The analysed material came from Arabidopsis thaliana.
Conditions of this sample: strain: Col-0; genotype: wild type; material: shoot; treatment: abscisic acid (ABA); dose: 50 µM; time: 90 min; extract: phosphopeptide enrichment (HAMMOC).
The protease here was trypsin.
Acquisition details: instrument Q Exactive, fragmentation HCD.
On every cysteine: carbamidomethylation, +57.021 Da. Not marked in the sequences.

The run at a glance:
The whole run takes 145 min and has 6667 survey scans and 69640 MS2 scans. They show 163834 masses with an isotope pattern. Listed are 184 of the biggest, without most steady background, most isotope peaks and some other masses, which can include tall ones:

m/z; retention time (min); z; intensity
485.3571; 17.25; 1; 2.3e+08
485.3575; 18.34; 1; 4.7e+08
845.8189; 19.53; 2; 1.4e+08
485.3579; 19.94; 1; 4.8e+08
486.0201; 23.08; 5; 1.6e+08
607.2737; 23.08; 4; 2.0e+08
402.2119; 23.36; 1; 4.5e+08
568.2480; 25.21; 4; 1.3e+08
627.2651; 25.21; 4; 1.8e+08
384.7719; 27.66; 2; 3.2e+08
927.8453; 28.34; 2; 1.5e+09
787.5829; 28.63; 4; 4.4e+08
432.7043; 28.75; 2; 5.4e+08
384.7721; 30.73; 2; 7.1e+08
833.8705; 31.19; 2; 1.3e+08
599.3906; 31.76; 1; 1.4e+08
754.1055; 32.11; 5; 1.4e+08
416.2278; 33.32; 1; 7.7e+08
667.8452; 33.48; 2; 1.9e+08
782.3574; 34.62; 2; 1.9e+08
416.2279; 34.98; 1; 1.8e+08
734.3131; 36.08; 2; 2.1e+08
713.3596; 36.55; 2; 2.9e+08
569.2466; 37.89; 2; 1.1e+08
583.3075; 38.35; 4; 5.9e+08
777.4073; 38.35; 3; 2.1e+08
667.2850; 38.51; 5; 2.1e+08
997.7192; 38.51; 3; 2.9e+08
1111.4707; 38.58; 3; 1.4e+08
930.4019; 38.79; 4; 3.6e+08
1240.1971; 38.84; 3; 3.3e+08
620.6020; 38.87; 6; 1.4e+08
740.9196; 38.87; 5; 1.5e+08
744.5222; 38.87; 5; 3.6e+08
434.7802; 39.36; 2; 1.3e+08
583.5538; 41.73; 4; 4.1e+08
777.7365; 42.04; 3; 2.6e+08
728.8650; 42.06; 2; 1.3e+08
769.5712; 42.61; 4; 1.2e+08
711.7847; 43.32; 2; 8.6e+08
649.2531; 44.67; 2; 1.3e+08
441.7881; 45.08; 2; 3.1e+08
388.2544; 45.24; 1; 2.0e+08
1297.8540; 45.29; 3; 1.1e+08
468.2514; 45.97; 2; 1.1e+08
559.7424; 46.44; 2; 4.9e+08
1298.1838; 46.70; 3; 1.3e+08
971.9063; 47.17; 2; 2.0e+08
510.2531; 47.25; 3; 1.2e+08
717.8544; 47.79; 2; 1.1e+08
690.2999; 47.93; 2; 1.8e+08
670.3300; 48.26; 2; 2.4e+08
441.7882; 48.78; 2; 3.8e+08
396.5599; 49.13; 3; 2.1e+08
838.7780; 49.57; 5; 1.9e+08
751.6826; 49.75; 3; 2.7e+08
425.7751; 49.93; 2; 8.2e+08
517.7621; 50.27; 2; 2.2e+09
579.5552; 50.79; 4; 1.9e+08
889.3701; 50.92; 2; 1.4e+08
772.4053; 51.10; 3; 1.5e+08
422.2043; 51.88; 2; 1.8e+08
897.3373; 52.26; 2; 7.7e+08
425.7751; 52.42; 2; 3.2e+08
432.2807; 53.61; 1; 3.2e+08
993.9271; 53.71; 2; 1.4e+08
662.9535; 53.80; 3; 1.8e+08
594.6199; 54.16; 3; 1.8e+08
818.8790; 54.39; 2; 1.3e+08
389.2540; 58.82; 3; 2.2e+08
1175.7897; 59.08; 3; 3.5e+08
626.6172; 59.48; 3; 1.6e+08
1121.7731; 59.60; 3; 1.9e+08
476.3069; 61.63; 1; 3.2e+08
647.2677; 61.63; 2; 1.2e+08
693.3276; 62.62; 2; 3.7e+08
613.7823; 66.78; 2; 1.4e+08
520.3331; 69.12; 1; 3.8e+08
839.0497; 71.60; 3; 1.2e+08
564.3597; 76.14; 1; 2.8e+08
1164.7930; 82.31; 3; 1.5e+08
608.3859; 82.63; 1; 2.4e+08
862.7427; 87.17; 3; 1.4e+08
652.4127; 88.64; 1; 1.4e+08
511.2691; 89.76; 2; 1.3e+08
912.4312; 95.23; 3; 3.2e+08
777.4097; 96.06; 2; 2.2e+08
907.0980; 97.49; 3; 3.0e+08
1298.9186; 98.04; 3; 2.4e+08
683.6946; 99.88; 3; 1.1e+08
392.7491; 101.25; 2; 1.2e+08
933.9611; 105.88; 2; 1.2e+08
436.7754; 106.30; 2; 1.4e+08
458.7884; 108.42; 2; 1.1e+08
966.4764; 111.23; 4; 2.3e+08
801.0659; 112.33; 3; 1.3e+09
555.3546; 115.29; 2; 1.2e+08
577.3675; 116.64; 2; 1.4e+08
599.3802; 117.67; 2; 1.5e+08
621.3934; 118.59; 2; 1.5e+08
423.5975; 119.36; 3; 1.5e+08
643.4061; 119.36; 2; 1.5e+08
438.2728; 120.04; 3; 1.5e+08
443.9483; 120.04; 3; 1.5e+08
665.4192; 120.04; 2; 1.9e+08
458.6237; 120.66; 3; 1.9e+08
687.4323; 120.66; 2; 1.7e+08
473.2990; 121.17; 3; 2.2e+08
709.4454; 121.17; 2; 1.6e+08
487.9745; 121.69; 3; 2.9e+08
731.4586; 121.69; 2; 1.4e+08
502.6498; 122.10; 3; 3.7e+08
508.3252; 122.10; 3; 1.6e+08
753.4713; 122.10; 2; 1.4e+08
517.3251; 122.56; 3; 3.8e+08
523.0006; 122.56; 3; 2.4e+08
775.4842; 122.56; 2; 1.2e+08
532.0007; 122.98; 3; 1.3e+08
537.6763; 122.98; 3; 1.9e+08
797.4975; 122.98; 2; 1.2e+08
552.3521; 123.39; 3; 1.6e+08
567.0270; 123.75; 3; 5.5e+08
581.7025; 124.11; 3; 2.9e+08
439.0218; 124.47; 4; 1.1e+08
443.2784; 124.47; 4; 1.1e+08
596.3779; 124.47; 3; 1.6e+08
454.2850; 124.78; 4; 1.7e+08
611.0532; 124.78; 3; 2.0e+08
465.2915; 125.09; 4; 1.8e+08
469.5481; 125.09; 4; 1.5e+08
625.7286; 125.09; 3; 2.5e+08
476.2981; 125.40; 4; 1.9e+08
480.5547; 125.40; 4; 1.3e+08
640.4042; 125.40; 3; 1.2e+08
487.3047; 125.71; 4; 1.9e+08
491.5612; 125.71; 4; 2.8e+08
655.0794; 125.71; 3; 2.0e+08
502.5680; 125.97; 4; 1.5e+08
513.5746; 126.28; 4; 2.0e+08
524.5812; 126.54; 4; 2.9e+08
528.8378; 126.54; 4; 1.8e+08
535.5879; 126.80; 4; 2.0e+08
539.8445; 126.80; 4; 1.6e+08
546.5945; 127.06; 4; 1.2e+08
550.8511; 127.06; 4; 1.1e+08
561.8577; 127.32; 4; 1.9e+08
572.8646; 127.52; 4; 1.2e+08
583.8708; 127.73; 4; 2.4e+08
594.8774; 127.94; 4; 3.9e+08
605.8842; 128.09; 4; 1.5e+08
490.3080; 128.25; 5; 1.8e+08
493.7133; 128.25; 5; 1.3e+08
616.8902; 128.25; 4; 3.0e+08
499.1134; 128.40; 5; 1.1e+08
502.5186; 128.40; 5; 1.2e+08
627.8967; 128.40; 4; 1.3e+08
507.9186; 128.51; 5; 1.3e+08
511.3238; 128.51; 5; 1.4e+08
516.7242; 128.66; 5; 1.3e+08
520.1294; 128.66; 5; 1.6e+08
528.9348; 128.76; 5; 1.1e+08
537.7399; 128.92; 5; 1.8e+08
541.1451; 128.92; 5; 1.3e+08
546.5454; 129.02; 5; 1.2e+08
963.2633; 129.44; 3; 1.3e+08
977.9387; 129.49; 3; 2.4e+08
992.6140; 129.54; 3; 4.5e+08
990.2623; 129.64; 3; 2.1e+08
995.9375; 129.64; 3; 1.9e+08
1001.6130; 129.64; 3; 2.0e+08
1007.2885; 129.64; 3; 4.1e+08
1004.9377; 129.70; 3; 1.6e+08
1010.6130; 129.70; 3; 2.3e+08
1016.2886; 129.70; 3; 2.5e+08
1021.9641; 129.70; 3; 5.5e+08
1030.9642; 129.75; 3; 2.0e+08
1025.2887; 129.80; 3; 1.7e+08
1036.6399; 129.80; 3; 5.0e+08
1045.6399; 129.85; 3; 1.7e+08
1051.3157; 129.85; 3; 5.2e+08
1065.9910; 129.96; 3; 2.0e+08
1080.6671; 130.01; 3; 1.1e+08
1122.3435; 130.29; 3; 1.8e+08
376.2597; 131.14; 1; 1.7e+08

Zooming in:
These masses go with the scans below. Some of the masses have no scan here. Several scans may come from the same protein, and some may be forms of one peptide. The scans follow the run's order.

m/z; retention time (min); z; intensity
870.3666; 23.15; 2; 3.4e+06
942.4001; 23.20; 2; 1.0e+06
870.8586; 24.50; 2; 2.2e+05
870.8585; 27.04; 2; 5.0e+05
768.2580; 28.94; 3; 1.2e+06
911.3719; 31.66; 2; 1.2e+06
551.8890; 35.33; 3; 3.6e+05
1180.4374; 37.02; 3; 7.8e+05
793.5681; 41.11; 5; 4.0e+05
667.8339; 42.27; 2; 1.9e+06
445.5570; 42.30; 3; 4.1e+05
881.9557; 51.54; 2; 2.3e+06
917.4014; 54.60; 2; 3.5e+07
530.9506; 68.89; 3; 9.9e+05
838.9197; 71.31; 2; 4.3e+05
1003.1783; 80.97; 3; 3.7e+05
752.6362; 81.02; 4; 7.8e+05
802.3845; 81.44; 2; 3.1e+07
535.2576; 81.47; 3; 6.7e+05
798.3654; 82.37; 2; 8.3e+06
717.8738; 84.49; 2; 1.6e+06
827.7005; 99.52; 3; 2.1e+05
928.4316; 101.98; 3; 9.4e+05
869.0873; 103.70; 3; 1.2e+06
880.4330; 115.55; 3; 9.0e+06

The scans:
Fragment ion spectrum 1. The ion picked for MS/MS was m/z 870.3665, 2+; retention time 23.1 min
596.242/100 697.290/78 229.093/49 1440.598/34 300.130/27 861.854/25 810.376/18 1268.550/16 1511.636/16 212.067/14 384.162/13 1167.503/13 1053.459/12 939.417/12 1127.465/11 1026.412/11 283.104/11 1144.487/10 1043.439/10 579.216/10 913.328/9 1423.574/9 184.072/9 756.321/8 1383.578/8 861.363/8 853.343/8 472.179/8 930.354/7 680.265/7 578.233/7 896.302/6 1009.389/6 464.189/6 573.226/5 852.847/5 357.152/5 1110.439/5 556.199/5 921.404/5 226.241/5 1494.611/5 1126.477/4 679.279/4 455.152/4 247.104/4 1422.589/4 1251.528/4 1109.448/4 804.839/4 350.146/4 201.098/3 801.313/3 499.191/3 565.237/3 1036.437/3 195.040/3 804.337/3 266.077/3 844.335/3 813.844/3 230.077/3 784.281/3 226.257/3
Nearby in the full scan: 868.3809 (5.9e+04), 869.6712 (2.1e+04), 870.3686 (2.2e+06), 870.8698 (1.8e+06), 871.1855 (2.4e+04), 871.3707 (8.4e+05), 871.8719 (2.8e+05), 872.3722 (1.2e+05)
Assignment: NNAGDTNNEITPDHNN
Probability correct: 0.99
Interpreted peaks: 596.242 -> y5; 697.290 -> y6; 229.093 -> b2; 1440.598 -> y13; 300.130 -> b3; 861.854 -> p-17(2+); 810.376 -> y7; 1268.550 -> y11; 1511.636 -> y14; 212.067 -> b2-17; 384.162 -> y3; 1167.503 -> y10; 1053.459 -> y9; 939.417 -> y8; 1127.465 -> b11-17; 1026.412 -> b10-17; 283.104 -> b3-17; 1144.487 -> b11; 1043.439 -> b10; 579.216 -> y5-17; 913.328 -> b9-17; 1423.574 -> y13-17; 756.321 -> y14(2+); 1383.578 -> y12; 861.363 -> p-18(2+); 472.179 -> b5; 930.354 -> b9; 680.265 -> y6-17; 578.233 -> y5-18; 464.189 -> PDHN internal; 573.226 -> b6; 357.152 -> b4; 556.199 -> b6-17; 921.404 -> y8-18; 1494.611 -> y14-17; 1126.477 -> b11-18; 679.279 -> y6-18; 455.152 -> b5-17; 247.104 -> y2; 1422.589 -> y13-18; 1251.528 -> y11-17; 804.839 -> b15(2+)+i; 350.146 -> PDH internal; 201.098 -> a2; 801.313 -> b8; 499.191 -> y4; 1036.437 -> y9-17; 804.337 -> b15(2+); 230.077 -> y2-17; 784.281 -> b8-17

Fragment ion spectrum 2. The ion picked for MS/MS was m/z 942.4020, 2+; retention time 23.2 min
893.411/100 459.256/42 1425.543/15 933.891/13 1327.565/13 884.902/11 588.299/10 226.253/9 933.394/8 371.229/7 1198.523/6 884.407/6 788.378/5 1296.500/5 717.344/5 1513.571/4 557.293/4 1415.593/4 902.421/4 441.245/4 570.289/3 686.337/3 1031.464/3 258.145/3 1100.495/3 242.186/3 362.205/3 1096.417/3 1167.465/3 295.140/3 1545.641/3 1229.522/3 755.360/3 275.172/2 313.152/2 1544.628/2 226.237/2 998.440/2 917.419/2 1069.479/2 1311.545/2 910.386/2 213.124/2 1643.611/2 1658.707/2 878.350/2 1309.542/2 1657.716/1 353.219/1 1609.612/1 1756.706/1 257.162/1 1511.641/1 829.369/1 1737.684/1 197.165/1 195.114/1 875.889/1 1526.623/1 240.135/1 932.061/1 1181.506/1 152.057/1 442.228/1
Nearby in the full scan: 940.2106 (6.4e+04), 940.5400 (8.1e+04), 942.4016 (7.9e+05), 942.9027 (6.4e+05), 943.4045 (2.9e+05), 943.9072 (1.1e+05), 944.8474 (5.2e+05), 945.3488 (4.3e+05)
Assignment: KLEGEES(+79.97)NEAEEPSQK
Probability correct: 0.99
Interpreted peaks: 893.411 -> p-98(2+); 459.256 -> y4; 1425.543 -> b12; 933.891 -> p-17(2+); 1327.565 -> b12-98; 588.299 -> y5; 933.394 -> p-18(2+); 371.229 -> b3; 1198.523 -> b11-98; 788.378 -> y7; 1296.500 -> b11; 717.344 -> y6; 1513.571 -> y13; 557.293 -> b5; 1415.593 -> y13-98; 441.245 -> y4-18; 570.289 -> y5-18; 686.337 -> b6; 1031.464 -> y9; 258.145 -> y2-17; 1100.495 -> y10-98; 242.186 -> b2; 362.205 -> y3; 1096.417 -> b9; 1167.465 -> b10; 295.140 -> PSQ-18 internal; 1545.641 -> y14-98+i; 1229.522 -> y11-98; 755.360 -> b7-98; 275.172 -> y2; 313.152 -> PSQ internal; 1544.628 -> y14-98; 998.440 -> b9-98; 917.419 -> y8; 1069.479 -> b10-98; 1658.707 -> y15-98+i; 878.350 -> y15(2+); 1657.716 -> y15-98; 353.219 -> b3-18; 1609.612 -> b14; 257.162 -> y2-18; 1511.641 -> b14-98; 829.369 -> y15-98(2+); 1737.684 -> b15; 442.228 -> y4-17

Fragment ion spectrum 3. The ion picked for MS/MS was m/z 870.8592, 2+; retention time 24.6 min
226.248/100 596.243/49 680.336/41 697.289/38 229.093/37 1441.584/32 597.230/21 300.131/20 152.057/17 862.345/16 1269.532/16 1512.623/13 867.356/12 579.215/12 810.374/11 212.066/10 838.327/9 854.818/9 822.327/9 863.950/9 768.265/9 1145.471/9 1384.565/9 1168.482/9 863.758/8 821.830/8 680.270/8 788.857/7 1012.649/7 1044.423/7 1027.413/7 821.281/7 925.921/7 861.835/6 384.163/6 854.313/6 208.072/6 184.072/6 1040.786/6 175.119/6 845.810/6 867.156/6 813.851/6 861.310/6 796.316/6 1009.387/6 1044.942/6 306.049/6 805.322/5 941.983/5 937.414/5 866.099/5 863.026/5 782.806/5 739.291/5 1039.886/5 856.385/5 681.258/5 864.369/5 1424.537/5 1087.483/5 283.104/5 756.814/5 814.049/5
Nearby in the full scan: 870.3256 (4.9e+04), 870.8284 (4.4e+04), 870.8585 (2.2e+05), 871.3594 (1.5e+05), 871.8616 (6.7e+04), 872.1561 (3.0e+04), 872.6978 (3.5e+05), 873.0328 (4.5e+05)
Against scan 1, this peptide measures about 0.99 Da heavier. Shared peaks include that scan's b2, b3, y3, y5, y6 and y7. Moved by the same mass: that scan's b10 to 1044.423, b11 to 1145.471, y10 to 1168.482, y11 to 1269.532, y12 to 1384.565.
Assignment: NNAGDTN(+0.98)NEITPDHNN
Probability correct: 0.50
Lower-ranked matches: NNAGDTNN(+0.98)EITPDHNN, probability 0.45
Localization is not certain.
Interpreted peaks for the first candidate: 596.243 -> y5; 697.289 -> y6; 229.093 -> b2; 1441.584 -> y13; 300.131 -> b3; 862.345 -> p-17(2+); 1269.532 -> y11; 1512.623 -> y14; 579.215 -> y5-17; 810.374 -> y7; 212.066 -> b2-17; 1145.471 -> b11; 1384.565 -> y12; 1168.482 -> y10; 680.270 -> y6-17; 1044.423 -> b10; 384.163 -> y3; 796.316 -> b15-17(2+); 805.322 -> y15-17(2+); 739.291 -> b14-17(2+); 283.104 -> b3-17; 756.814 -> y14(2+)

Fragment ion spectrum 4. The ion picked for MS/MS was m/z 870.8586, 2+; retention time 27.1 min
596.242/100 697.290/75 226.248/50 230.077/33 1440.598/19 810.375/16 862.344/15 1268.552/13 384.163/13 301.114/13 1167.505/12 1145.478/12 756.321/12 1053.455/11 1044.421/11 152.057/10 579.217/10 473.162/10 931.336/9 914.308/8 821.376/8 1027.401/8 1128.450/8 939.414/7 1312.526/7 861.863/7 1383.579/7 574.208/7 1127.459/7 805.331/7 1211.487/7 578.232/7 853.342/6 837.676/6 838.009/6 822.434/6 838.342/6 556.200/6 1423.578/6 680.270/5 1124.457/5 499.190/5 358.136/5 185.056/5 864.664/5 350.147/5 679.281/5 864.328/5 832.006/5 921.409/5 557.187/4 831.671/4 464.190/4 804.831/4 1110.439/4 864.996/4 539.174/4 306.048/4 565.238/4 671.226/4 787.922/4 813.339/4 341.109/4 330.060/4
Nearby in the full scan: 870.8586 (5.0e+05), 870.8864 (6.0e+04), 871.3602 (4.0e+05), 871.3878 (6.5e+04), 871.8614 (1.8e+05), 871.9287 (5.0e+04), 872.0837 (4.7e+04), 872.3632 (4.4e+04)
Compared with scan 1, the neutral mass is about 0.98 Da heavier. Shared peaks include scan 1's y7, y8, y9, y10, y11, y12, y13 and y14(2+). Moved by the same mass: that scan's b2 to 230.077, b3 to 301.114, b4 to 358.136, b5 to 473.162, b6 to 574.208.
Assignment: NN(+0.98)AGDTNNEITPDHNN
Probability correct: 0.75
Lower-ranked matches: N(+0.98)NAGDTNNEITPDHNN, probability 0.20
Localization is not certain.
Interpreted peaks for the first candidate: 596.242 -> y5; 697.290 -> y6; 230.077 -> b2; 1440.598 -> y13; 810.375 -> y7; 862.344 -> p-17(2+); 1268.552 -> y11; 384.163 -> y3; 301.114 -> b3; 1167.505 -> y10; 1145.478 -> b11; 756.321 -> y14(2+); 1053.455 -> y9; 1044.421 -> b10; 579.217 -> y5-17; 473.162 -> b5; 931.336 -> b9; 914.308 -> b9-17; 1027.401 -> b10-17; 1128.450 -> b11-17; 939.414 -> y8; 1383.579 -> y12; 574.208 -> b6; 1127.459 -> b11-18; 805.331 -> b15(2+)+i; 578.232 -> y5-18; 556.200 -> b6-18; 1423.578 -> y13-17; 680.270 -> y6-17; 499.190 -> y4; 358.136 -> b4; 350.147 -> PDH internal; 679.281 -> y6-18; 921.409 -> y8-18; 557.187 -> b6-17; 464.190 -> PDHN internal; 804.831 -> b15(2+); 671.226 -> b7-17; 341.109 -> b4-17

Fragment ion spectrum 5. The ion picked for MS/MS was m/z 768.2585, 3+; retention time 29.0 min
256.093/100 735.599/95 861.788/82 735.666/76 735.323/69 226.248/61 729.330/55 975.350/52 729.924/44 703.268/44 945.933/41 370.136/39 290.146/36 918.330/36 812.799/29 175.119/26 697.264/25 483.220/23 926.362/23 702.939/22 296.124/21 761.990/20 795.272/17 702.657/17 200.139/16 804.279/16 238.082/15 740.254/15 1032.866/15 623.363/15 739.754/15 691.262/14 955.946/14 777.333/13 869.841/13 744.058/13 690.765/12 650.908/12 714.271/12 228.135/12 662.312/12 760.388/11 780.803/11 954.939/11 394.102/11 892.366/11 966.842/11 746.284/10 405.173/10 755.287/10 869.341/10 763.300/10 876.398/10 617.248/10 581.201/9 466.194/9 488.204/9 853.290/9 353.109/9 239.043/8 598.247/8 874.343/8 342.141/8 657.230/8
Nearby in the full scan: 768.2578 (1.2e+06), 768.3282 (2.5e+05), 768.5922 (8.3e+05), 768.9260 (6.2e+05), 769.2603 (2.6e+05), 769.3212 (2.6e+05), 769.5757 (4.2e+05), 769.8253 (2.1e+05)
Assignment: S(+79.97)ADNLDEM(+15.99)EET(+79.97)DDEKDDR
Probability correct: 0.99
Interpreted peaks: 256.093 -> b3-98; 735.599 -> p-98(3+); 861.788 -> y13(2+); 975.350 -> y15(2+); 370.136 -> b4-98; 290.146 -> y2; 918.330 -> y14(2+); 812.799 -> y13-98(2+); 175.119 -> y1; 483.220 -> b5-98; 926.362 -> y15-98(2+); 795.272 -> y12-18(2+); 200.139 -> NL-28 internal; 804.279 -> y12(2+); 740.254 -> y11(2+)+i; 1032.866 -> y16(2+); 739.754 -> y11(2+); 691.262 -> y11-98(2+)+i; 777.333 -> y6; 869.841 -> y14-98(2+)+i; 690.765 -> y11-98(2+); 228.135 -> NL internal; 662.312 -> y5; 892.366 -> y7; 966.842 -> y15-17(2+); 405.173 -> y3; 755.287 -> y12-98(2+); 869.341 -> y14-98(2+); 617.248 -> y10-98(2+); 581.201 -> b5; 488.204 -> y8-98(2+); 239.043 -> b2; 598.247 -> b6-98; 657.230 -> y10-18(2+)

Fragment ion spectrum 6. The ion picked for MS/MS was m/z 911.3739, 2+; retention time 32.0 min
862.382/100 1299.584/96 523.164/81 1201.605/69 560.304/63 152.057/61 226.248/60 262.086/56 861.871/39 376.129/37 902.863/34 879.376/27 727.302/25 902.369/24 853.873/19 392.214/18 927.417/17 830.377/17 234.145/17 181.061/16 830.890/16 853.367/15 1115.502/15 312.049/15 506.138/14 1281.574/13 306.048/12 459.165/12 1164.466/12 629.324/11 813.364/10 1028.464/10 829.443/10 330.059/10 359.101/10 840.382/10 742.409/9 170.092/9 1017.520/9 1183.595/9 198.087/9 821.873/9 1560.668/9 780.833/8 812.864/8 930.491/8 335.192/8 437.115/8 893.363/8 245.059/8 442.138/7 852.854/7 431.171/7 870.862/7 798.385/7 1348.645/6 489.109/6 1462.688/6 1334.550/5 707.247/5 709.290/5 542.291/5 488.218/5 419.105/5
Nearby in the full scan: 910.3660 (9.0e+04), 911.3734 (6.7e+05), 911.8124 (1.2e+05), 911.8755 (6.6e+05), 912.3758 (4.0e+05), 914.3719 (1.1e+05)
Assignment: NM(+15.99)NM(+15.99)PSSTSLS(+79.97)PAGTSK
Probability correct: 0.99
Interpreted peaks: 862.382 -> p-98(2+); 1299.584 -> y13; 523.164 -> b4; 1201.605 -> y13-98; 560.304 -> y6; 262.086 -> b2; 376.129 -> b3; 902.863 -> p-17(2+); 879.376 -> p-64(2+); 727.302 -> y7; 902.369 -> p-18(2+); 392.214 -> y4; 927.417 -> y9; 234.145 -> y2; 1115.502 -> y11; 506.138 -> b4-17; 1281.574 -> y13-18; 459.165 -> b4-64; 1164.466 -> b11-98; 629.324 -> y7-98; 1028.464 -> y10; 829.443 -> y9-98; 359.101 -> b3-17; 840.382 -> y8; 742.409 -> y8-98; 1017.520 -> y11-98; 198.087 -> b2-64; 1560.668 -> y15; 780.833 -> y15(2+); 930.491 -> y10-98; 335.192 -> y3; 245.059 -> b2-17; 1348.645 -> y14-98; 1462.688 -> y15-98; 707.247 -> b6; 709.290 -> y7-18; 542.291 -> y6-18

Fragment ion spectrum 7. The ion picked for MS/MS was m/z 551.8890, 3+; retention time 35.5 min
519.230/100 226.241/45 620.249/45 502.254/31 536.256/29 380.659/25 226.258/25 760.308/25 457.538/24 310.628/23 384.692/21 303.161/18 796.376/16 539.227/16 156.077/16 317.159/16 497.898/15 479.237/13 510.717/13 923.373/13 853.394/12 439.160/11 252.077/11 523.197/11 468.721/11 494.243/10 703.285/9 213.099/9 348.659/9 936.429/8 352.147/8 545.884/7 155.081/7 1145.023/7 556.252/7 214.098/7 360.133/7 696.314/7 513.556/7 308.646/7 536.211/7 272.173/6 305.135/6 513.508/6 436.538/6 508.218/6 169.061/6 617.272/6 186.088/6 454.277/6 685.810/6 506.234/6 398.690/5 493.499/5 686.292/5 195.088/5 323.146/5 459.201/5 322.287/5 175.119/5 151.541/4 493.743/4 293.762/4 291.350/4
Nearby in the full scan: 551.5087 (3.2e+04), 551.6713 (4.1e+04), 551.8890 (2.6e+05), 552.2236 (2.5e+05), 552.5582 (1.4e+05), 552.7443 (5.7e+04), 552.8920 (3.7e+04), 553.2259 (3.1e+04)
Assignment: GQHGVGPYGT(+79.97)PYM(+15.99)GH
Probability correct: 0.99
Interpreted peaks: 519.230 -> p-98(3+); 620.249 -> y5; 536.256 -> b6; 380.659 -> y7-98(2+); 760.308 -> y7-98; 310.628 -> y5(2+); 796.376 -> b8; 539.227 -> y10-98(2+); 156.077 -> y1; 317.159 -> b7(2+); 479.237 -> b5; 510.717 -> y9-98(2+); 923.373 -> y8-98; 853.394 -> b9; 523.197 -> y4; 468.721 -> b10-98(2+); 703.285 -> y6-98; 213.099 -> y2; 936.429 -> b10-98; 352.147 -> y6-98(2+); 545.884 -> p-18(3+); 155.081 -> GP internal; 556.252 -> y5-64; 360.133 -> y3; 308.646 -> b7-17(2+); 305.135 -> b3-18; 169.061 -> b2-17; 617.272 -> y12-98(2+); 186.088 -> b2; 398.690 -> b8(2+); 195.088 -> y2-18; 323.146 -> b3; 459.201 -> y4-64

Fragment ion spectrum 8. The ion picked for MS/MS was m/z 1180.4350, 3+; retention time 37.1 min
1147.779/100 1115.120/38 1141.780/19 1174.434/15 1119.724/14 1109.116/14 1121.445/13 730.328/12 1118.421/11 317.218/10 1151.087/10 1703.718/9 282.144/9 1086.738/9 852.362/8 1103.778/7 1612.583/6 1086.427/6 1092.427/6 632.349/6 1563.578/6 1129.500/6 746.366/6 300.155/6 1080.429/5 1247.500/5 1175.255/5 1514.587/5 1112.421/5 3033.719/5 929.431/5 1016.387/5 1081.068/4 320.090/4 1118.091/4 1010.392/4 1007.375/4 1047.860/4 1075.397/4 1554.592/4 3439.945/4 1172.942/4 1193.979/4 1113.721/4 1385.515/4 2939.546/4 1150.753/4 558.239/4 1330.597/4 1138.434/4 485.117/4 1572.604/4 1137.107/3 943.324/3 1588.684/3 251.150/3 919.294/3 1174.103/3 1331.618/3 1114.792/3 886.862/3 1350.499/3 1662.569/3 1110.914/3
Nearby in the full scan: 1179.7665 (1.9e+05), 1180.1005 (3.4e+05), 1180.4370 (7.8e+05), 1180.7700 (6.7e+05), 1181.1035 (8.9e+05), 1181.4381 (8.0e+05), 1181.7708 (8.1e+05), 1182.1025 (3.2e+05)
Assignment: unknown

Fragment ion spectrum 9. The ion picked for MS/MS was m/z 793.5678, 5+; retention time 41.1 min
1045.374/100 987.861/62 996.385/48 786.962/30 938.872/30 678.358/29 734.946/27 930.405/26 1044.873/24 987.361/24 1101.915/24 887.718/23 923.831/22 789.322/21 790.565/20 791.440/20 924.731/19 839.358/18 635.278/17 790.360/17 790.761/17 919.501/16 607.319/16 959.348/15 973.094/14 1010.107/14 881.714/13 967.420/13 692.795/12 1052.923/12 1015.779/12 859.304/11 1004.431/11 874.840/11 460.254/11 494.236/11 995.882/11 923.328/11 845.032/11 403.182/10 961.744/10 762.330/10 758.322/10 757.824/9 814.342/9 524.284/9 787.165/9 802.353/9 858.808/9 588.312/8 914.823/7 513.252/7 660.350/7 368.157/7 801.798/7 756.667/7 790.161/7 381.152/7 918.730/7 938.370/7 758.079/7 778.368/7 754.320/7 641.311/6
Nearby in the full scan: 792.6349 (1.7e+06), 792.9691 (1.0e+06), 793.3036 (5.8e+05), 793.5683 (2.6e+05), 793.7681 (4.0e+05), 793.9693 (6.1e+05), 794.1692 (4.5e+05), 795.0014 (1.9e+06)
Assignment: none found

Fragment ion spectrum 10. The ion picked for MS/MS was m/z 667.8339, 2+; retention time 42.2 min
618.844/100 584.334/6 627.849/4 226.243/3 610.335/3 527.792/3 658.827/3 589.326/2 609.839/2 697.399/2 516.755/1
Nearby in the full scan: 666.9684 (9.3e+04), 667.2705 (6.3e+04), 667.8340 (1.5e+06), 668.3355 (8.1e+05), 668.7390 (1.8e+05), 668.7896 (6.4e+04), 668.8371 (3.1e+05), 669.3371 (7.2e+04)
Assignment: S(+79.97)LGGSRPGLPTGR
Probability correct: 0.90
Interpreted peaks: 618.844 -> p-98(2+); 584.334 -> y12(2+); 527.792 -> y11(2+); 658.827 -> p-18(2+); 697.399 -> y7

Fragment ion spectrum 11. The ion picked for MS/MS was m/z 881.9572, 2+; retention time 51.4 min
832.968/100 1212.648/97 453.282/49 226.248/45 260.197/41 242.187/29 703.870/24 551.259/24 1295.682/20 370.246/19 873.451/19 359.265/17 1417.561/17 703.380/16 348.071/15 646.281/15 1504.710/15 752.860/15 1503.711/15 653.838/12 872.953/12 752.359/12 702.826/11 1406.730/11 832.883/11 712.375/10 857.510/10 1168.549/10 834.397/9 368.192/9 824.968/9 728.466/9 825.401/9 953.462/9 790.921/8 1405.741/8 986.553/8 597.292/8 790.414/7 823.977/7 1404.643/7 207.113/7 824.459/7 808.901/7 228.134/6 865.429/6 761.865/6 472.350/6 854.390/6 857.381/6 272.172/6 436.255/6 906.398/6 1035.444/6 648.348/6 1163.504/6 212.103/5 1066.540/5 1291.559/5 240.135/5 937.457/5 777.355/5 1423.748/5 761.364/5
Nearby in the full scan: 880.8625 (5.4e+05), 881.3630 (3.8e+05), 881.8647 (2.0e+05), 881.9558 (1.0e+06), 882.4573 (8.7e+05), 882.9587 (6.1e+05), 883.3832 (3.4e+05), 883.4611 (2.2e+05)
Assignment: LKQT(+79.97)PEEEQQLVIK
Probability correct: 0.99
Interpreted peaks: 832.968 -> p-98(2+); 1212.648 -> y10; 453.282 -> b4-98; 260.197 -> y2; 242.187 -> b2; 551.259 -> b4; 1295.682 -> y11-98; 370.246 -> b3; 873.451 -> p-18(2+)+i; 359.265 -> y3; 646.281 -> b10(2+); 1504.710 -> b12+i; 752.860 -> b12(2+)+i; 1503.711 -> b12; 653.838 -> b11-98(2+); 872.953 -> p-18(2+); 752.359 -> b12(2+); 702.826 -> b11(2+); 712.375 -> y12-98(2+); 857.510 -> y7; 728.466 -> y6; 1405.741 -> b12-98; 986.553 -> y8; 597.292 -> b10-98(2+); 1404.643 -> b11; 808.901 -> b13(2+); 761.865 -> y12(2+)+i; 472.350 -> y4; 906.398 -> b7; 1035.444 -> b8; 648.348 -> y11-98(2+); 1163.504 -> b9; 1291.559 -> b10; 937.457 -> b8-98; 777.355 -> b6; 1423.748 -> y12-98; 761.364 -> y12(2+)

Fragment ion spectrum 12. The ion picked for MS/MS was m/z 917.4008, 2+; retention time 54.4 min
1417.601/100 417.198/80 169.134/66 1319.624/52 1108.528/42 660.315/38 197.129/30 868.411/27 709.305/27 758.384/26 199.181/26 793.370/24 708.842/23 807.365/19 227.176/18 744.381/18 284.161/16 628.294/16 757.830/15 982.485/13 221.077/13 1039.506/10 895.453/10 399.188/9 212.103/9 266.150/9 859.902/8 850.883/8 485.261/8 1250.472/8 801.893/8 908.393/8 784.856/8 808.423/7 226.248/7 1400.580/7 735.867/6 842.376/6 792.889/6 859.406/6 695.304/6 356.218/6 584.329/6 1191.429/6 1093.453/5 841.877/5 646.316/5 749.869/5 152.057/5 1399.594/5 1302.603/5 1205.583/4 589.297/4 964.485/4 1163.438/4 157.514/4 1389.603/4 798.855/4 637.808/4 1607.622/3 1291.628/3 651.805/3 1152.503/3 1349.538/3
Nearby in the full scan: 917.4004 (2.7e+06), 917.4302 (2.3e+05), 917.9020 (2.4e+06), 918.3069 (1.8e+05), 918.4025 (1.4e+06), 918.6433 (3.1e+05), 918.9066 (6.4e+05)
Assignment: LIEEVSHSSGS(+79.97)PNPVSD
Probability correct: 0.99
Interpreted peaks: 1417.601 -> b13; 417.198 -> y4; 169.134 -> PV-28 internal; 1319.624 -> b13-98; 1108.528 -> b11-98; 660.315 -> b13-98(2+); 197.129 -> PV internal; 868.411 -> p-98(2+); 709.305 -> b13(2+); 199.181 -> a2; 708.842 -> b14-98(2+); 807.365 -> b15(2+); 227.176 -> b2; 284.161 -> PVS internal; 628.294 -> y6; 757.830 -> b14(2+); 982.485 -> b9; 221.077 -> y2; 1039.506 -> b10; 895.453 -> b8; 399.188 -> y4-18; 212.103 -> PN internal; 266.150 -> PVS-18 internal; 850.883 -> b16(2+); 485.261 -> b4; 1250.472 -> y12; 801.893 -> b16-98(2+); 908.393 -> p-18(2+); 808.423 -> b7; 1400.580 -> b13-17; 842.376 -> b16-18(2+)+i; 356.218 -> b3; 584.329 -> b5; 841.877 -> b16-18(2+); 1399.594 -> b13-18; 1205.583 -> b12-98; 1163.438 -> y11; 1389.603 -> a13; 798.855 -> b15-17(2+); 1607.622 -> y15; 1152.503 -> y12-98; 1349.538 -> y13

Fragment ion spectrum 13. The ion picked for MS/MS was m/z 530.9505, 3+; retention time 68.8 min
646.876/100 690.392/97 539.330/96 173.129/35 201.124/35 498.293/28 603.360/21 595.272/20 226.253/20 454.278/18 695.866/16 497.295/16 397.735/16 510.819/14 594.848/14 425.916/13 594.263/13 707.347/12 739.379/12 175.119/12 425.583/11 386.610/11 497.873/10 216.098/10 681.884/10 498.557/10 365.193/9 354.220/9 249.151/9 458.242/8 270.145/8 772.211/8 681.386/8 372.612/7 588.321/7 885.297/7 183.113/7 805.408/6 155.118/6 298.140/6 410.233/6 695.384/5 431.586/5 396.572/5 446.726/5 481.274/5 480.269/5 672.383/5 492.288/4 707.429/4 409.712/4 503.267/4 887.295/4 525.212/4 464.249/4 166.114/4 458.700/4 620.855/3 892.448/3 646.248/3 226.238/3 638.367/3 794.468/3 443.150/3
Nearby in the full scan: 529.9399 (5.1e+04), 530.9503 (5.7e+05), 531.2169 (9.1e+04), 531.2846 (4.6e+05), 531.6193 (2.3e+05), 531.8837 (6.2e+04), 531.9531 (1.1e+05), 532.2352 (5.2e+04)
Assignment: LSSQGLLSPIPS(+79.97)RR
Probability correct: 0.99
Interpreted peaks: 646.876 -> y12-98(2+); 690.392 -> y13-98(2+); 539.330 -> y10-98(2+); 173.129 -> a2; 201.124 -> b2; 498.293 -> p-98(3+); 603.360 -> y11-98(2+); 595.272 -> y4; 454.278 -> y8-98(2+); 695.866 -> y12(2+); 497.295 -> y4-98; 397.735 -> y7-98(2+); 510.819 -> y9-98(2+); 739.379 -> y13(2+); 175.119 -> y1; 216.098 -> SQ internal; 354.220 -> y6-98(2+); 249.151 -> y4-98(2+); 270.145 -> b3-18; 681.386 -> b7-18; 588.321 -> y10(2+); 183.113 -> b2-18; 805.408 -> y6; 298.140 -> y4(2+); 446.726 -> y7(2+); 707.429 -> y6-98; 503.267 -> y8(2+); 166.114 -> y2(2+); 892.448 -> y7; 794.468 -> y7-98

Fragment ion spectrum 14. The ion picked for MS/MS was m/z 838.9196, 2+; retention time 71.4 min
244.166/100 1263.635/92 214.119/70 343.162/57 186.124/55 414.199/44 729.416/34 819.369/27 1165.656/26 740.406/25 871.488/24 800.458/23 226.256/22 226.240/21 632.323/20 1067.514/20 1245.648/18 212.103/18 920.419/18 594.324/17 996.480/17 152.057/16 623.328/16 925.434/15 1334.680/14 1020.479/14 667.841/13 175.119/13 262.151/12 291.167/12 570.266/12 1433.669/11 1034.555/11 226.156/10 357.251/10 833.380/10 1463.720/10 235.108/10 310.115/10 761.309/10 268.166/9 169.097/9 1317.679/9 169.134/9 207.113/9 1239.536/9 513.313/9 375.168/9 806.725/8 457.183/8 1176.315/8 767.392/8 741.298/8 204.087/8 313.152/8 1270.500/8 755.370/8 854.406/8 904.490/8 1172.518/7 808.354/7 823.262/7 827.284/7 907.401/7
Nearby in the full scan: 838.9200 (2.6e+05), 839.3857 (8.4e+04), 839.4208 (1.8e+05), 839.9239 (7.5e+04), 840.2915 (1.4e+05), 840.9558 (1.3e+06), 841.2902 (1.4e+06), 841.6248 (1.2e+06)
Assignment: NVEAPVAAATSS(+79.97)AAIPK
Probability correct: 0.50
Lower-ranked matches: NVEAPVAAATS(+79.97)SAAIPK, probability 0.35; NVEAPVAAAT(+79.97)SSAAIPK, probability 0.15
Localization is not certain.
Interpreted peaks for the first candidate: 244.166 -> y2; 1263.635 -> y13; 214.119 -> b2; 343.162 -> b3; 186.124 -> a2; 414.199 -> b4; 1165.656 -> y13-98; 632.323 -> y13(2+); 1067.514 -> y11; 996.480 -> y10; 925.434 -> y9; 1334.680 -> y14; 667.841 -> y14(2+); 1433.669 -> b15; 226.156 -> y2-18; 357.251 -> y3; 1463.720 -> y15; 268.166 -> APV internal; 169.097 -> AP internal; 854.406 -> y8

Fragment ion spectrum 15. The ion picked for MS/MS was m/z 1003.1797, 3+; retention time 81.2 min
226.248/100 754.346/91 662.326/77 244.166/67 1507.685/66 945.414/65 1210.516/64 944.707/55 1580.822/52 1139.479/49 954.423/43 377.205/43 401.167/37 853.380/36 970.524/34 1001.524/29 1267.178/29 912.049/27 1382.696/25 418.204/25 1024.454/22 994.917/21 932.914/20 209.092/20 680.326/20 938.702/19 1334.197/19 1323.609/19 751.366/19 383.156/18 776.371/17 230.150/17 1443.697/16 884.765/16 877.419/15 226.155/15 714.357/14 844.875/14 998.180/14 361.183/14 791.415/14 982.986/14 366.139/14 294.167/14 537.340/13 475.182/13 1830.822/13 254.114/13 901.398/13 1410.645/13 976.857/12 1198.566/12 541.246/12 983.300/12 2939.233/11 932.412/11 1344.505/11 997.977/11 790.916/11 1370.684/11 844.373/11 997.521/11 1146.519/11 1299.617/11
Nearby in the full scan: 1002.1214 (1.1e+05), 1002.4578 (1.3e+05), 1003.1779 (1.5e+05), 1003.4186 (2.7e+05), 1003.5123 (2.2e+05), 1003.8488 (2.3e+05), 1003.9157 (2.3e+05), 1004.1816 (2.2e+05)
Assignment: RHT(+79.97)PESLPTVTKPLLEEQADEQALPK
Probability correct: 0.90
Interpreted peaks: 244.166 -> y2; 1580.822 -> y14; 377.205 -> b3-98; 970.524 -> p-98(3+); 1001.524 -> b9-98; 1267.178 -> y23(2+); 1382.696 -> b24(2+); 226.155 -> y2-18; 714.357 -> b12(2+); 791.415 -> y14(2+)+i; 294.167 -> b2; 475.182 -> b3; 901.398 -> b7; 1198.566 -> b10; 541.246 -> b9-18(2+); 790.916 -> y14(2+); 1370.684 -> y12; 1299.617 -> b11

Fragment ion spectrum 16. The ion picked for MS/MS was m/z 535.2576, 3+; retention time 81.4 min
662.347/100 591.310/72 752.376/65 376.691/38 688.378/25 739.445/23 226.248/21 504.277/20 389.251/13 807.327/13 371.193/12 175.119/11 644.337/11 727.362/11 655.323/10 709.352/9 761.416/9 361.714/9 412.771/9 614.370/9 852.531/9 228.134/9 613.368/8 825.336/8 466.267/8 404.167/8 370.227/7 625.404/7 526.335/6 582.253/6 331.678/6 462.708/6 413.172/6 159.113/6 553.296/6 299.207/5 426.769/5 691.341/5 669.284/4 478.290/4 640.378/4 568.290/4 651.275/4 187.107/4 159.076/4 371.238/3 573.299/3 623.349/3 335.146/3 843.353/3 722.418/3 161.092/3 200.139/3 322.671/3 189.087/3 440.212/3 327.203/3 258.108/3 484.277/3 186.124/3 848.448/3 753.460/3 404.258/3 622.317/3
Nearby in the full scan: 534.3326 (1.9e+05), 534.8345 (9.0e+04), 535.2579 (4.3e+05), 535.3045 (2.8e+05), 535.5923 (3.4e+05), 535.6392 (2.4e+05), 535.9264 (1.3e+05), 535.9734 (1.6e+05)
Assignment: TSS(+79.97)LLSSSVASDTLR
Probability correct: 0.85
Lower-ranked matches: TS(+79.97)SLLSSSVASDTLR, probability 0.05
Localization is not certain.
Interpreted peaks for the first candidate: 662.347 -> y6; 591.310 -> y5; 504.277 -> y4; 389.251 -> y3; 371.193 -> b4-98; 175.119 -> y1; 644.337 -> y6-18; 761.416 -> y7; 825.336 -> b8-18; 582.253 -> b5; 331.678 -> y6(2+); 159.113 -> SV-28 internal; 669.284 -> b6; 651.275 -> b6-18; 187.107 -> SV internal; 159.076 -> AS internal; 371.238 -> y3-18; 573.299 -> y5-18; 843.353 -> b8; 161.092 -> a2; 322.671 -> y6-18(2+); 189.087 -> b2; 258.108 -> b3-98; 484.277 -> b5-98; 186.124 -> y3-18(2+); 848.448 -> y8
Further peaks fit a co-eluting peptide: VGKQLVNIPSFM(+15.99)VR, charge 3, m/z 535.30; its peaks: 526.335 -> b5; 568.290 -> y4; 625.404 -> b6; 655.323 -> y5; 739.445 -> b7; 752.376 -> y6; 852.531 -> b8

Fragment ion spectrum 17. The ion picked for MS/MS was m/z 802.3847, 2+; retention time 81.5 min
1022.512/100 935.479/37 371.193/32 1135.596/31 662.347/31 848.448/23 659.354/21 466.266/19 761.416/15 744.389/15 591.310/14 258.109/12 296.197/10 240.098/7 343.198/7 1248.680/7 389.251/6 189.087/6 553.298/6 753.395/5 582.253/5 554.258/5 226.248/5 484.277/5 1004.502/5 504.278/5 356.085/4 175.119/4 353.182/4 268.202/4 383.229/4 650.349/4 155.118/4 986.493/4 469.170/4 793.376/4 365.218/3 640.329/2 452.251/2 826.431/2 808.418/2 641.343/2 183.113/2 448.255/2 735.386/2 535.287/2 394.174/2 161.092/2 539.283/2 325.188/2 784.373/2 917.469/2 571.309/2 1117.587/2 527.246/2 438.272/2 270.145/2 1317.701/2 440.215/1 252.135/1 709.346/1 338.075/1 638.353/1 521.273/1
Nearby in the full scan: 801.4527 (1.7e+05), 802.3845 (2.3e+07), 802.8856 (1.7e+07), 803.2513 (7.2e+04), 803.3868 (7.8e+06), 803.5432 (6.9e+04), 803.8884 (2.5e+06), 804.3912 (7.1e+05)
The same neutral mass as scan 16, in a different charge state and at about the same time. The peaks in common include that scan's b5, y1, y3, y4, y5, y6, y7 and y8.
Assignment: TSS(+79.97)LLSSSVASDTLR
Probability correct: 0.99
Interpreted peaks: 1022.512 -> y10; 935.479 -> y9; 371.193 -> b4-98; 1135.596 -> y11; 662.347 -> y6; 848.448 -> y8; 659.354 -> y13-98(2+); 761.416 -> y7; 744.389 -> y7-17; 591.310 -> y5; 258.109 -> b3-98; 1248.680 -> y12; 389.251 -> y3; 189.087 -> b2; 753.395 -> p-98(2+); 582.253 -> b5; 554.258 -> a5; 484.277 -> b5-98; 1004.502 -> y10-18; 504.278 -> y4; 356.085 -> b3; 175.119 -> y1; 469.170 -> b4; 793.376 -> p-18(2+); 394.174 -> S(+79.97)LL internal; 161.092 -> a2; 917.469 -> y9-18; 571.309 -> b6-98; 1117.587 -> y11-18; 1317.701 -> y13-98; 338.075 -> b3-18

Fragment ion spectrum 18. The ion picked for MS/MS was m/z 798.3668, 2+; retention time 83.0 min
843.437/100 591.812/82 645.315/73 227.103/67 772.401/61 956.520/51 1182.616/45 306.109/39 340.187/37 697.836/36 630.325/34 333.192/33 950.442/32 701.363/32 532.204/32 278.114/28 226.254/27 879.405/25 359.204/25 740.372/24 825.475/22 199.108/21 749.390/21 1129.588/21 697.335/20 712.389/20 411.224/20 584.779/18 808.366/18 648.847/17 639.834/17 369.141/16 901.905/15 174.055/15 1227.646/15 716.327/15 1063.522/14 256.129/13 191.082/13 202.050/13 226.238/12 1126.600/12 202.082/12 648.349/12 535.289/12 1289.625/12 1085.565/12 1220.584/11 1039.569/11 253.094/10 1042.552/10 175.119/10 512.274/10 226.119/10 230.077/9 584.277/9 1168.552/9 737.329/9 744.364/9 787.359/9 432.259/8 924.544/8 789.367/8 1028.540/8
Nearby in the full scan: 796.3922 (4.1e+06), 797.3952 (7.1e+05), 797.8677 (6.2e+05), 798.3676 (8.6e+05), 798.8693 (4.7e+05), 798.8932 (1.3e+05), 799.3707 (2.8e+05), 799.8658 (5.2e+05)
Assignment: NSS(+79.97)TSDVLSLTTYK
Probability correct: 0.70
Lower-ranked matches: NSST(+79.97)SDVLSLTTYK, probability 0.15
Localization is not certain.
Interpreted peaks for the first candidate: 697.836 -> y12(2+); 825.475 -> y7; 712.389 -> y6; 411.224 -> y3; 648.847 -> y12-98(2+); 1227.646 -> y11; 1126.600 -> y10; 202.082 -> b2; 1039.569 -> y9; 512.274 -> y4; 924.544 -> y8; 789.367 -> p-18(2+)

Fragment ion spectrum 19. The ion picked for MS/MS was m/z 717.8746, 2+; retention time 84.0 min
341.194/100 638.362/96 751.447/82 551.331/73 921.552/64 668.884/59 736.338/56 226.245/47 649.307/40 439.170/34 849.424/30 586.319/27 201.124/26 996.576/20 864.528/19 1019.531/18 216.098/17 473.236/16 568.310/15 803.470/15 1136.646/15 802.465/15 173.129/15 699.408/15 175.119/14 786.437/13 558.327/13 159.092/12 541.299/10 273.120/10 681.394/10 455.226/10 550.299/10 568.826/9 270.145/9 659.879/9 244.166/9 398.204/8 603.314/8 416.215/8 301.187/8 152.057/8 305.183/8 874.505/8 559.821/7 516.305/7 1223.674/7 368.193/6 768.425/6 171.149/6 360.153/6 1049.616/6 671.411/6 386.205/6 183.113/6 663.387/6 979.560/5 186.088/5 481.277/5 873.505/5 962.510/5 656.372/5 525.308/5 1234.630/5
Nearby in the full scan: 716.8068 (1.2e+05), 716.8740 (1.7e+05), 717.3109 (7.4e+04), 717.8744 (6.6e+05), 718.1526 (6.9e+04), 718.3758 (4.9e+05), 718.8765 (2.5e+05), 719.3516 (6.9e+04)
Against scan 13, this peptide measures about 156.10 Da lighter. The peaks in common include scan 13's b2 and y1. Moved by the same mass: scan 13's y4 to 439.170 (y3 here), y6 to 649.307 (y5 here), y7 to 736.338 (y6 here).
Assignment: LSSQGLLSPIPS(+79.97)R
Probability correct: 0.99
Interpreted peaks: 341.194 -> y3-98; 638.362 -> y6-98; 751.447 -> y7-98; 551.331 -> y5-98; 921.552 -> y9-98; 668.884 -> p-98(2+); 736.338 -> y6; 649.307 -> y5; 439.170 -> y3; 849.424 -> y7; 586.319 -> b6; 201.124 -> b2; 996.576 -> b10; 864.528 -> y8-98; 1019.531 -> y9; 216.098 -> SQ internal; 473.236 -> b5; 568.310 -> b6-18; 1136.646 -> y11-98; 173.129 -> a2; 699.408 -> b7; 175.119 -> y1; 786.437 -> b8; 558.327 -> a6; 273.120 -> SQG internal; 681.394 -> b7-18; 455.226 -> b5-18; 568.826 -> y11-98(2+); 270.145 -> b3-18; 398.204 -> b4-18; 416.215 -> b4; 1223.674 -> y12-98; 768.425 -> b8-18; 360.153 -> SSQG internal; 1049.616 -> y10-98; 671.411 -> a7; 386.205 -> SQGL internal; 183.113 -> b2-18; 186.088 -> QG internal; 962.510 -> y8; 525.308 -> y10-98(2+); 1234.630 -> y11

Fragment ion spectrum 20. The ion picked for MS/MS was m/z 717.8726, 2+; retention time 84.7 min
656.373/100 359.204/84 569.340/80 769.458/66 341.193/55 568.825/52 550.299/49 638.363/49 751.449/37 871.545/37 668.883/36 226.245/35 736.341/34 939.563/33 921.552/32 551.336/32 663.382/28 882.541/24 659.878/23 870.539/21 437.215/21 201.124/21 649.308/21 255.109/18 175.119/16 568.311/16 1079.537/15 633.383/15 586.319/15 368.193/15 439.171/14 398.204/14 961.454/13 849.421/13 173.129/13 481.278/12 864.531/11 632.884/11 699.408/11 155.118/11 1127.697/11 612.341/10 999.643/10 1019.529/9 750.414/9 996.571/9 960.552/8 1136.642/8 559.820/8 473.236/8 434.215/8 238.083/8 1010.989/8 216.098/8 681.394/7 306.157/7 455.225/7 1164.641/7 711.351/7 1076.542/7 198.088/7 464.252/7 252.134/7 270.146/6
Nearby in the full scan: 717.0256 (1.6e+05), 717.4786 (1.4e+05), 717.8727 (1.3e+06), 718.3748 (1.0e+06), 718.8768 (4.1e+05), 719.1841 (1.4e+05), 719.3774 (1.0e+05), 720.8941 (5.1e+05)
Same precursor as scan 19. Shared peaks include that scan's b7, b10, y1, y3, y5, y6, y7 and y9.
Assignment: LSSQGLLSPIPS(+79.97)R
Probability correct: 0.75
Lower-ranked matches: LSSQGLLS(+79.97)PIPSR, probability 0.20
Localization is not certain.
Interpreted peaks for the first candidate: 341.193 -> y3-98; 568.825 -> y11-98(2+); 638.363 -> y6-98; 751.449 -> y7-98; 668.883 -> p-98(2+); 736.341 -> y6; 921.552 -> y9-98; 551.336 -> y5-98; 201.124 -> b2; 649.308 -> y5; 175.119 -> y1; 568.311 -> b6-18; 586.319 -> b6; 439.171 -> y3; 398.204 -> b4-18; 849.421 -> y7; 173.129 -> a2; 864.531 -> y8-98; 699.408 -> b7; 612.341 -> y12-98(2+); 1019.529 -> y9; 996.571 -> b10; 1136.642 -> y11-98; 473.236 -> b5; 681.394 -> b7-18; 455.225 -> b5-18; 270.146 -> b3-18

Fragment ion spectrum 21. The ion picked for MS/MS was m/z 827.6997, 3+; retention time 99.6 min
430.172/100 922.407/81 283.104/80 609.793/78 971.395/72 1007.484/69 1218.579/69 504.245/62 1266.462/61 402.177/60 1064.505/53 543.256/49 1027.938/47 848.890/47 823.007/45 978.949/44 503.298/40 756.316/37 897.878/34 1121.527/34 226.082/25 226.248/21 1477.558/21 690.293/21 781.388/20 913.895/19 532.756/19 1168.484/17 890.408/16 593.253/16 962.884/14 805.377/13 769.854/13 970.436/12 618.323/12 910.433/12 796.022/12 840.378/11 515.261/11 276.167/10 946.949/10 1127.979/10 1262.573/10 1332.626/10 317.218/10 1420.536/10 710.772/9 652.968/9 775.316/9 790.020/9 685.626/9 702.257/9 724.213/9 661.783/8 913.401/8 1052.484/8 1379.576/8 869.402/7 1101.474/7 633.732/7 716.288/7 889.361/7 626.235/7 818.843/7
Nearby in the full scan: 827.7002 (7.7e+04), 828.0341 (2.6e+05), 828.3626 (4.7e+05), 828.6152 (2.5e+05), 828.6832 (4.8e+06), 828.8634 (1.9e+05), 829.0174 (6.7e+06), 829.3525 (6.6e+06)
Assignment: NNFHDFPVTM(+15.99)GGEDFSFFTQK
Probability correct: 0.60
Interpreted peaks: 971.395 -> b17-17(2+); 805.377 -> y14(2+); 1262.573 -> y11; 775.316 -> b6

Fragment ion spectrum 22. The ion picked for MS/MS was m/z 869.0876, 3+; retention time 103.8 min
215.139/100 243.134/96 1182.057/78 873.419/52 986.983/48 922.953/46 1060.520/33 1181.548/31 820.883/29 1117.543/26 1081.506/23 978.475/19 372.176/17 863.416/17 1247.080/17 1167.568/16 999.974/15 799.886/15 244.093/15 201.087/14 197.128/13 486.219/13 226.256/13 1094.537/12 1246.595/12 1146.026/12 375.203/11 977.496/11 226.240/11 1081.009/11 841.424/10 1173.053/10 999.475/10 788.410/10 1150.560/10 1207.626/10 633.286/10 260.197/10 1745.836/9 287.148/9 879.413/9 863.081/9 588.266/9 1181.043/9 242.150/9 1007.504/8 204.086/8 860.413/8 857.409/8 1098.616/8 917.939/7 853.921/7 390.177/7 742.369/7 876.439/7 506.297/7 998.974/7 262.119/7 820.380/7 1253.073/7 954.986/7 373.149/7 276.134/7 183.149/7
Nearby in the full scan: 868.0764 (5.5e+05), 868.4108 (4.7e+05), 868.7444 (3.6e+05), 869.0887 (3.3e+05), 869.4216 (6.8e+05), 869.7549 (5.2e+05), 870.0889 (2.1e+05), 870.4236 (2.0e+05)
Assignment: LEENFQVFDFELSKEDM(+15.99)EVIK
Probability correct: 0.99
Interpreted peaks: 215.139 -> a2; 243.134 -> b2; 1182.057 -> y19(2+); 873.419 -> y14(2+); 986.983 -> y16(2+); 922.953 -> y15(2+); 1060.520 -> y17(2+); 1117.543 -> y18(2+); 978.475 -> y16-17(2+); 372.176 -> b3; 863.416 -> p-17(3+); 799.886 -> y13(2+); 244.093 -> EN internal; 486.219 -> b4; 1094.537 -> y9; 1246.595 -> y20(2+); 375.203 -> FQV internal; 841.424 -> y14-64(2+); 1173.053 -> y19-18(2+); 1207.626 -> y10; 633.286 -> b5; 260.197 -> y2; 1745.836 -> y14; 879.413 -> y7; 863.081 -> p-18(3+); 1007.504 -> y8; 860.413 -> b7; 390.177 -> NFQ internal; 742.369 -> y12(2+); 262.119 -> NF internal; 954.986 -> y16-64(2+); 276.134 -> FQ internal

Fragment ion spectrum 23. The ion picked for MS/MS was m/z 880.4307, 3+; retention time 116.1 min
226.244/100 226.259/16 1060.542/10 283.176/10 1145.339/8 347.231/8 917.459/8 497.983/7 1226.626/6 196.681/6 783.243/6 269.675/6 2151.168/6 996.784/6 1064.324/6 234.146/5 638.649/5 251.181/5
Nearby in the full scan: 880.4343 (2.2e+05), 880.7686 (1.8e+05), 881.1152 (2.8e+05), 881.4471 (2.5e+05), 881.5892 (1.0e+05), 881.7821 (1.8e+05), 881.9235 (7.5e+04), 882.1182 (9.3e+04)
Assignment: unknown

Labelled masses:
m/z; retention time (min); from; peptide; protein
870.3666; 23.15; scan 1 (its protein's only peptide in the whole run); NNAGDTNNEITPDHNN; MLO1 (rests on one peptide)
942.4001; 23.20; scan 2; KLEGEES(+79.97)NEAEEPSQK; UBA2A
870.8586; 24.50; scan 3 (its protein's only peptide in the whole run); NNAGDTN(+0.98)NEITPDHNN (site uncertain); MLO1 (rests on one peptide)
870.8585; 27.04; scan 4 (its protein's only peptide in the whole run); NN(+0.98)AGDTNNEITPDHNN (site uncertain); MLO1 (rests on one peptide)
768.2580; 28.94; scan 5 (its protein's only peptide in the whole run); S(+79.97)ADNLDEM(+15.99)EET(+79.97)DDEKDDR; SGR2 (rests on one peptide)
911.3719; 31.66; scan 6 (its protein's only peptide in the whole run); NM(+15.99)NM(+15.99)PSSTSLS(+79.97)PAGTSK; CKL4 (rests on one peptide)
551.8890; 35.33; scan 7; GQHGVGPYGT(+79.97)PYM(+15.99)GH; UBA2A
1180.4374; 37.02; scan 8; unlabelled; -
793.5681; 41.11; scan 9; unlabelled; -
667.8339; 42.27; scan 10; S(+79.97)LGGSRPGLPTGR; PAP6
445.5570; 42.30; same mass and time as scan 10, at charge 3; S(+79.97)LGGSRPGLPTGR; PAP6
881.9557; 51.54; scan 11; LKQT(+79.97)PEEEQQLVIK; UBA2A
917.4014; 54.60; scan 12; LIEEVSHSSGS(+79.97)PNPVSD; hypothetical protein (A0A7G2EF54)
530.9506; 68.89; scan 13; LSSQGLLSPIPS(+79.97)RR; AVT1C
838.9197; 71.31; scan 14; NVEAPVAAATSS(+79.97)AAIPK (site uncertain); hypothetical protein (A0A7G2EF54)
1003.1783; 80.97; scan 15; RHT(+79.97)PESLPTVTKPLLEEQADEQALPK; AVT1C
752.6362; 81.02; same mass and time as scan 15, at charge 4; RHT(+79.97)PESLPTVTKPLLEEQADEQALPK; AVT1C
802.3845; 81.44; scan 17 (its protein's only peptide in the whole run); TSS(+79.97)LLSSSVASDTLR; NOT10 (rests on one peptide)
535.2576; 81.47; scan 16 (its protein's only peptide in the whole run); TSS(+79.97)LLSSSVASDTLR (site uncertain); NOT10 (rests on one peptide)
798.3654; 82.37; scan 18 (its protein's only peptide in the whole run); NSS(+79.97)TSDVLSLTTYK (site uncertain); Uncharacterized protein (A0A178VTC6) (rests on one peptide)
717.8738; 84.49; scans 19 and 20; LSSQGLLSPIPS(+79.97)R; AVT1C
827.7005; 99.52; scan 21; NNFHDFPVTM(+15.99)GGEDFSFFTQK (uncertain); hypothetical protein (A0A7G2EF54), if the peptide is right
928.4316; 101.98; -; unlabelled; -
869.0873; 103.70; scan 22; LEENFQVFDFELSKEDM(+15.99)EVIK; Putative NADPH dependent mannose 6-phosphate reductase (Q8LBG6)
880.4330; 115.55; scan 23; unlabelled; -

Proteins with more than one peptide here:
- Scans 2, 7 and 11: 3 peptides of UBP1-associated protein 2A (UBA2A, Q9LES2). These scans cover residues 6-35 and 464-478 of its 478 residues.
- Scans 12 and 14: 2 peptides of hypothetical protein (AT9943_LOCUS9940, A0A7G2EF54). These scans cover residues 678-694 and 894-910 of its 910 residues. Scan 21 may belong here too.
- Scans 13, 15, 19 and 20: 3 peptides of Amino acid transporter AVT1C (AVT1C, F4IUW3). These scans cover residues 97-122 and 125-138 of its 550 residues.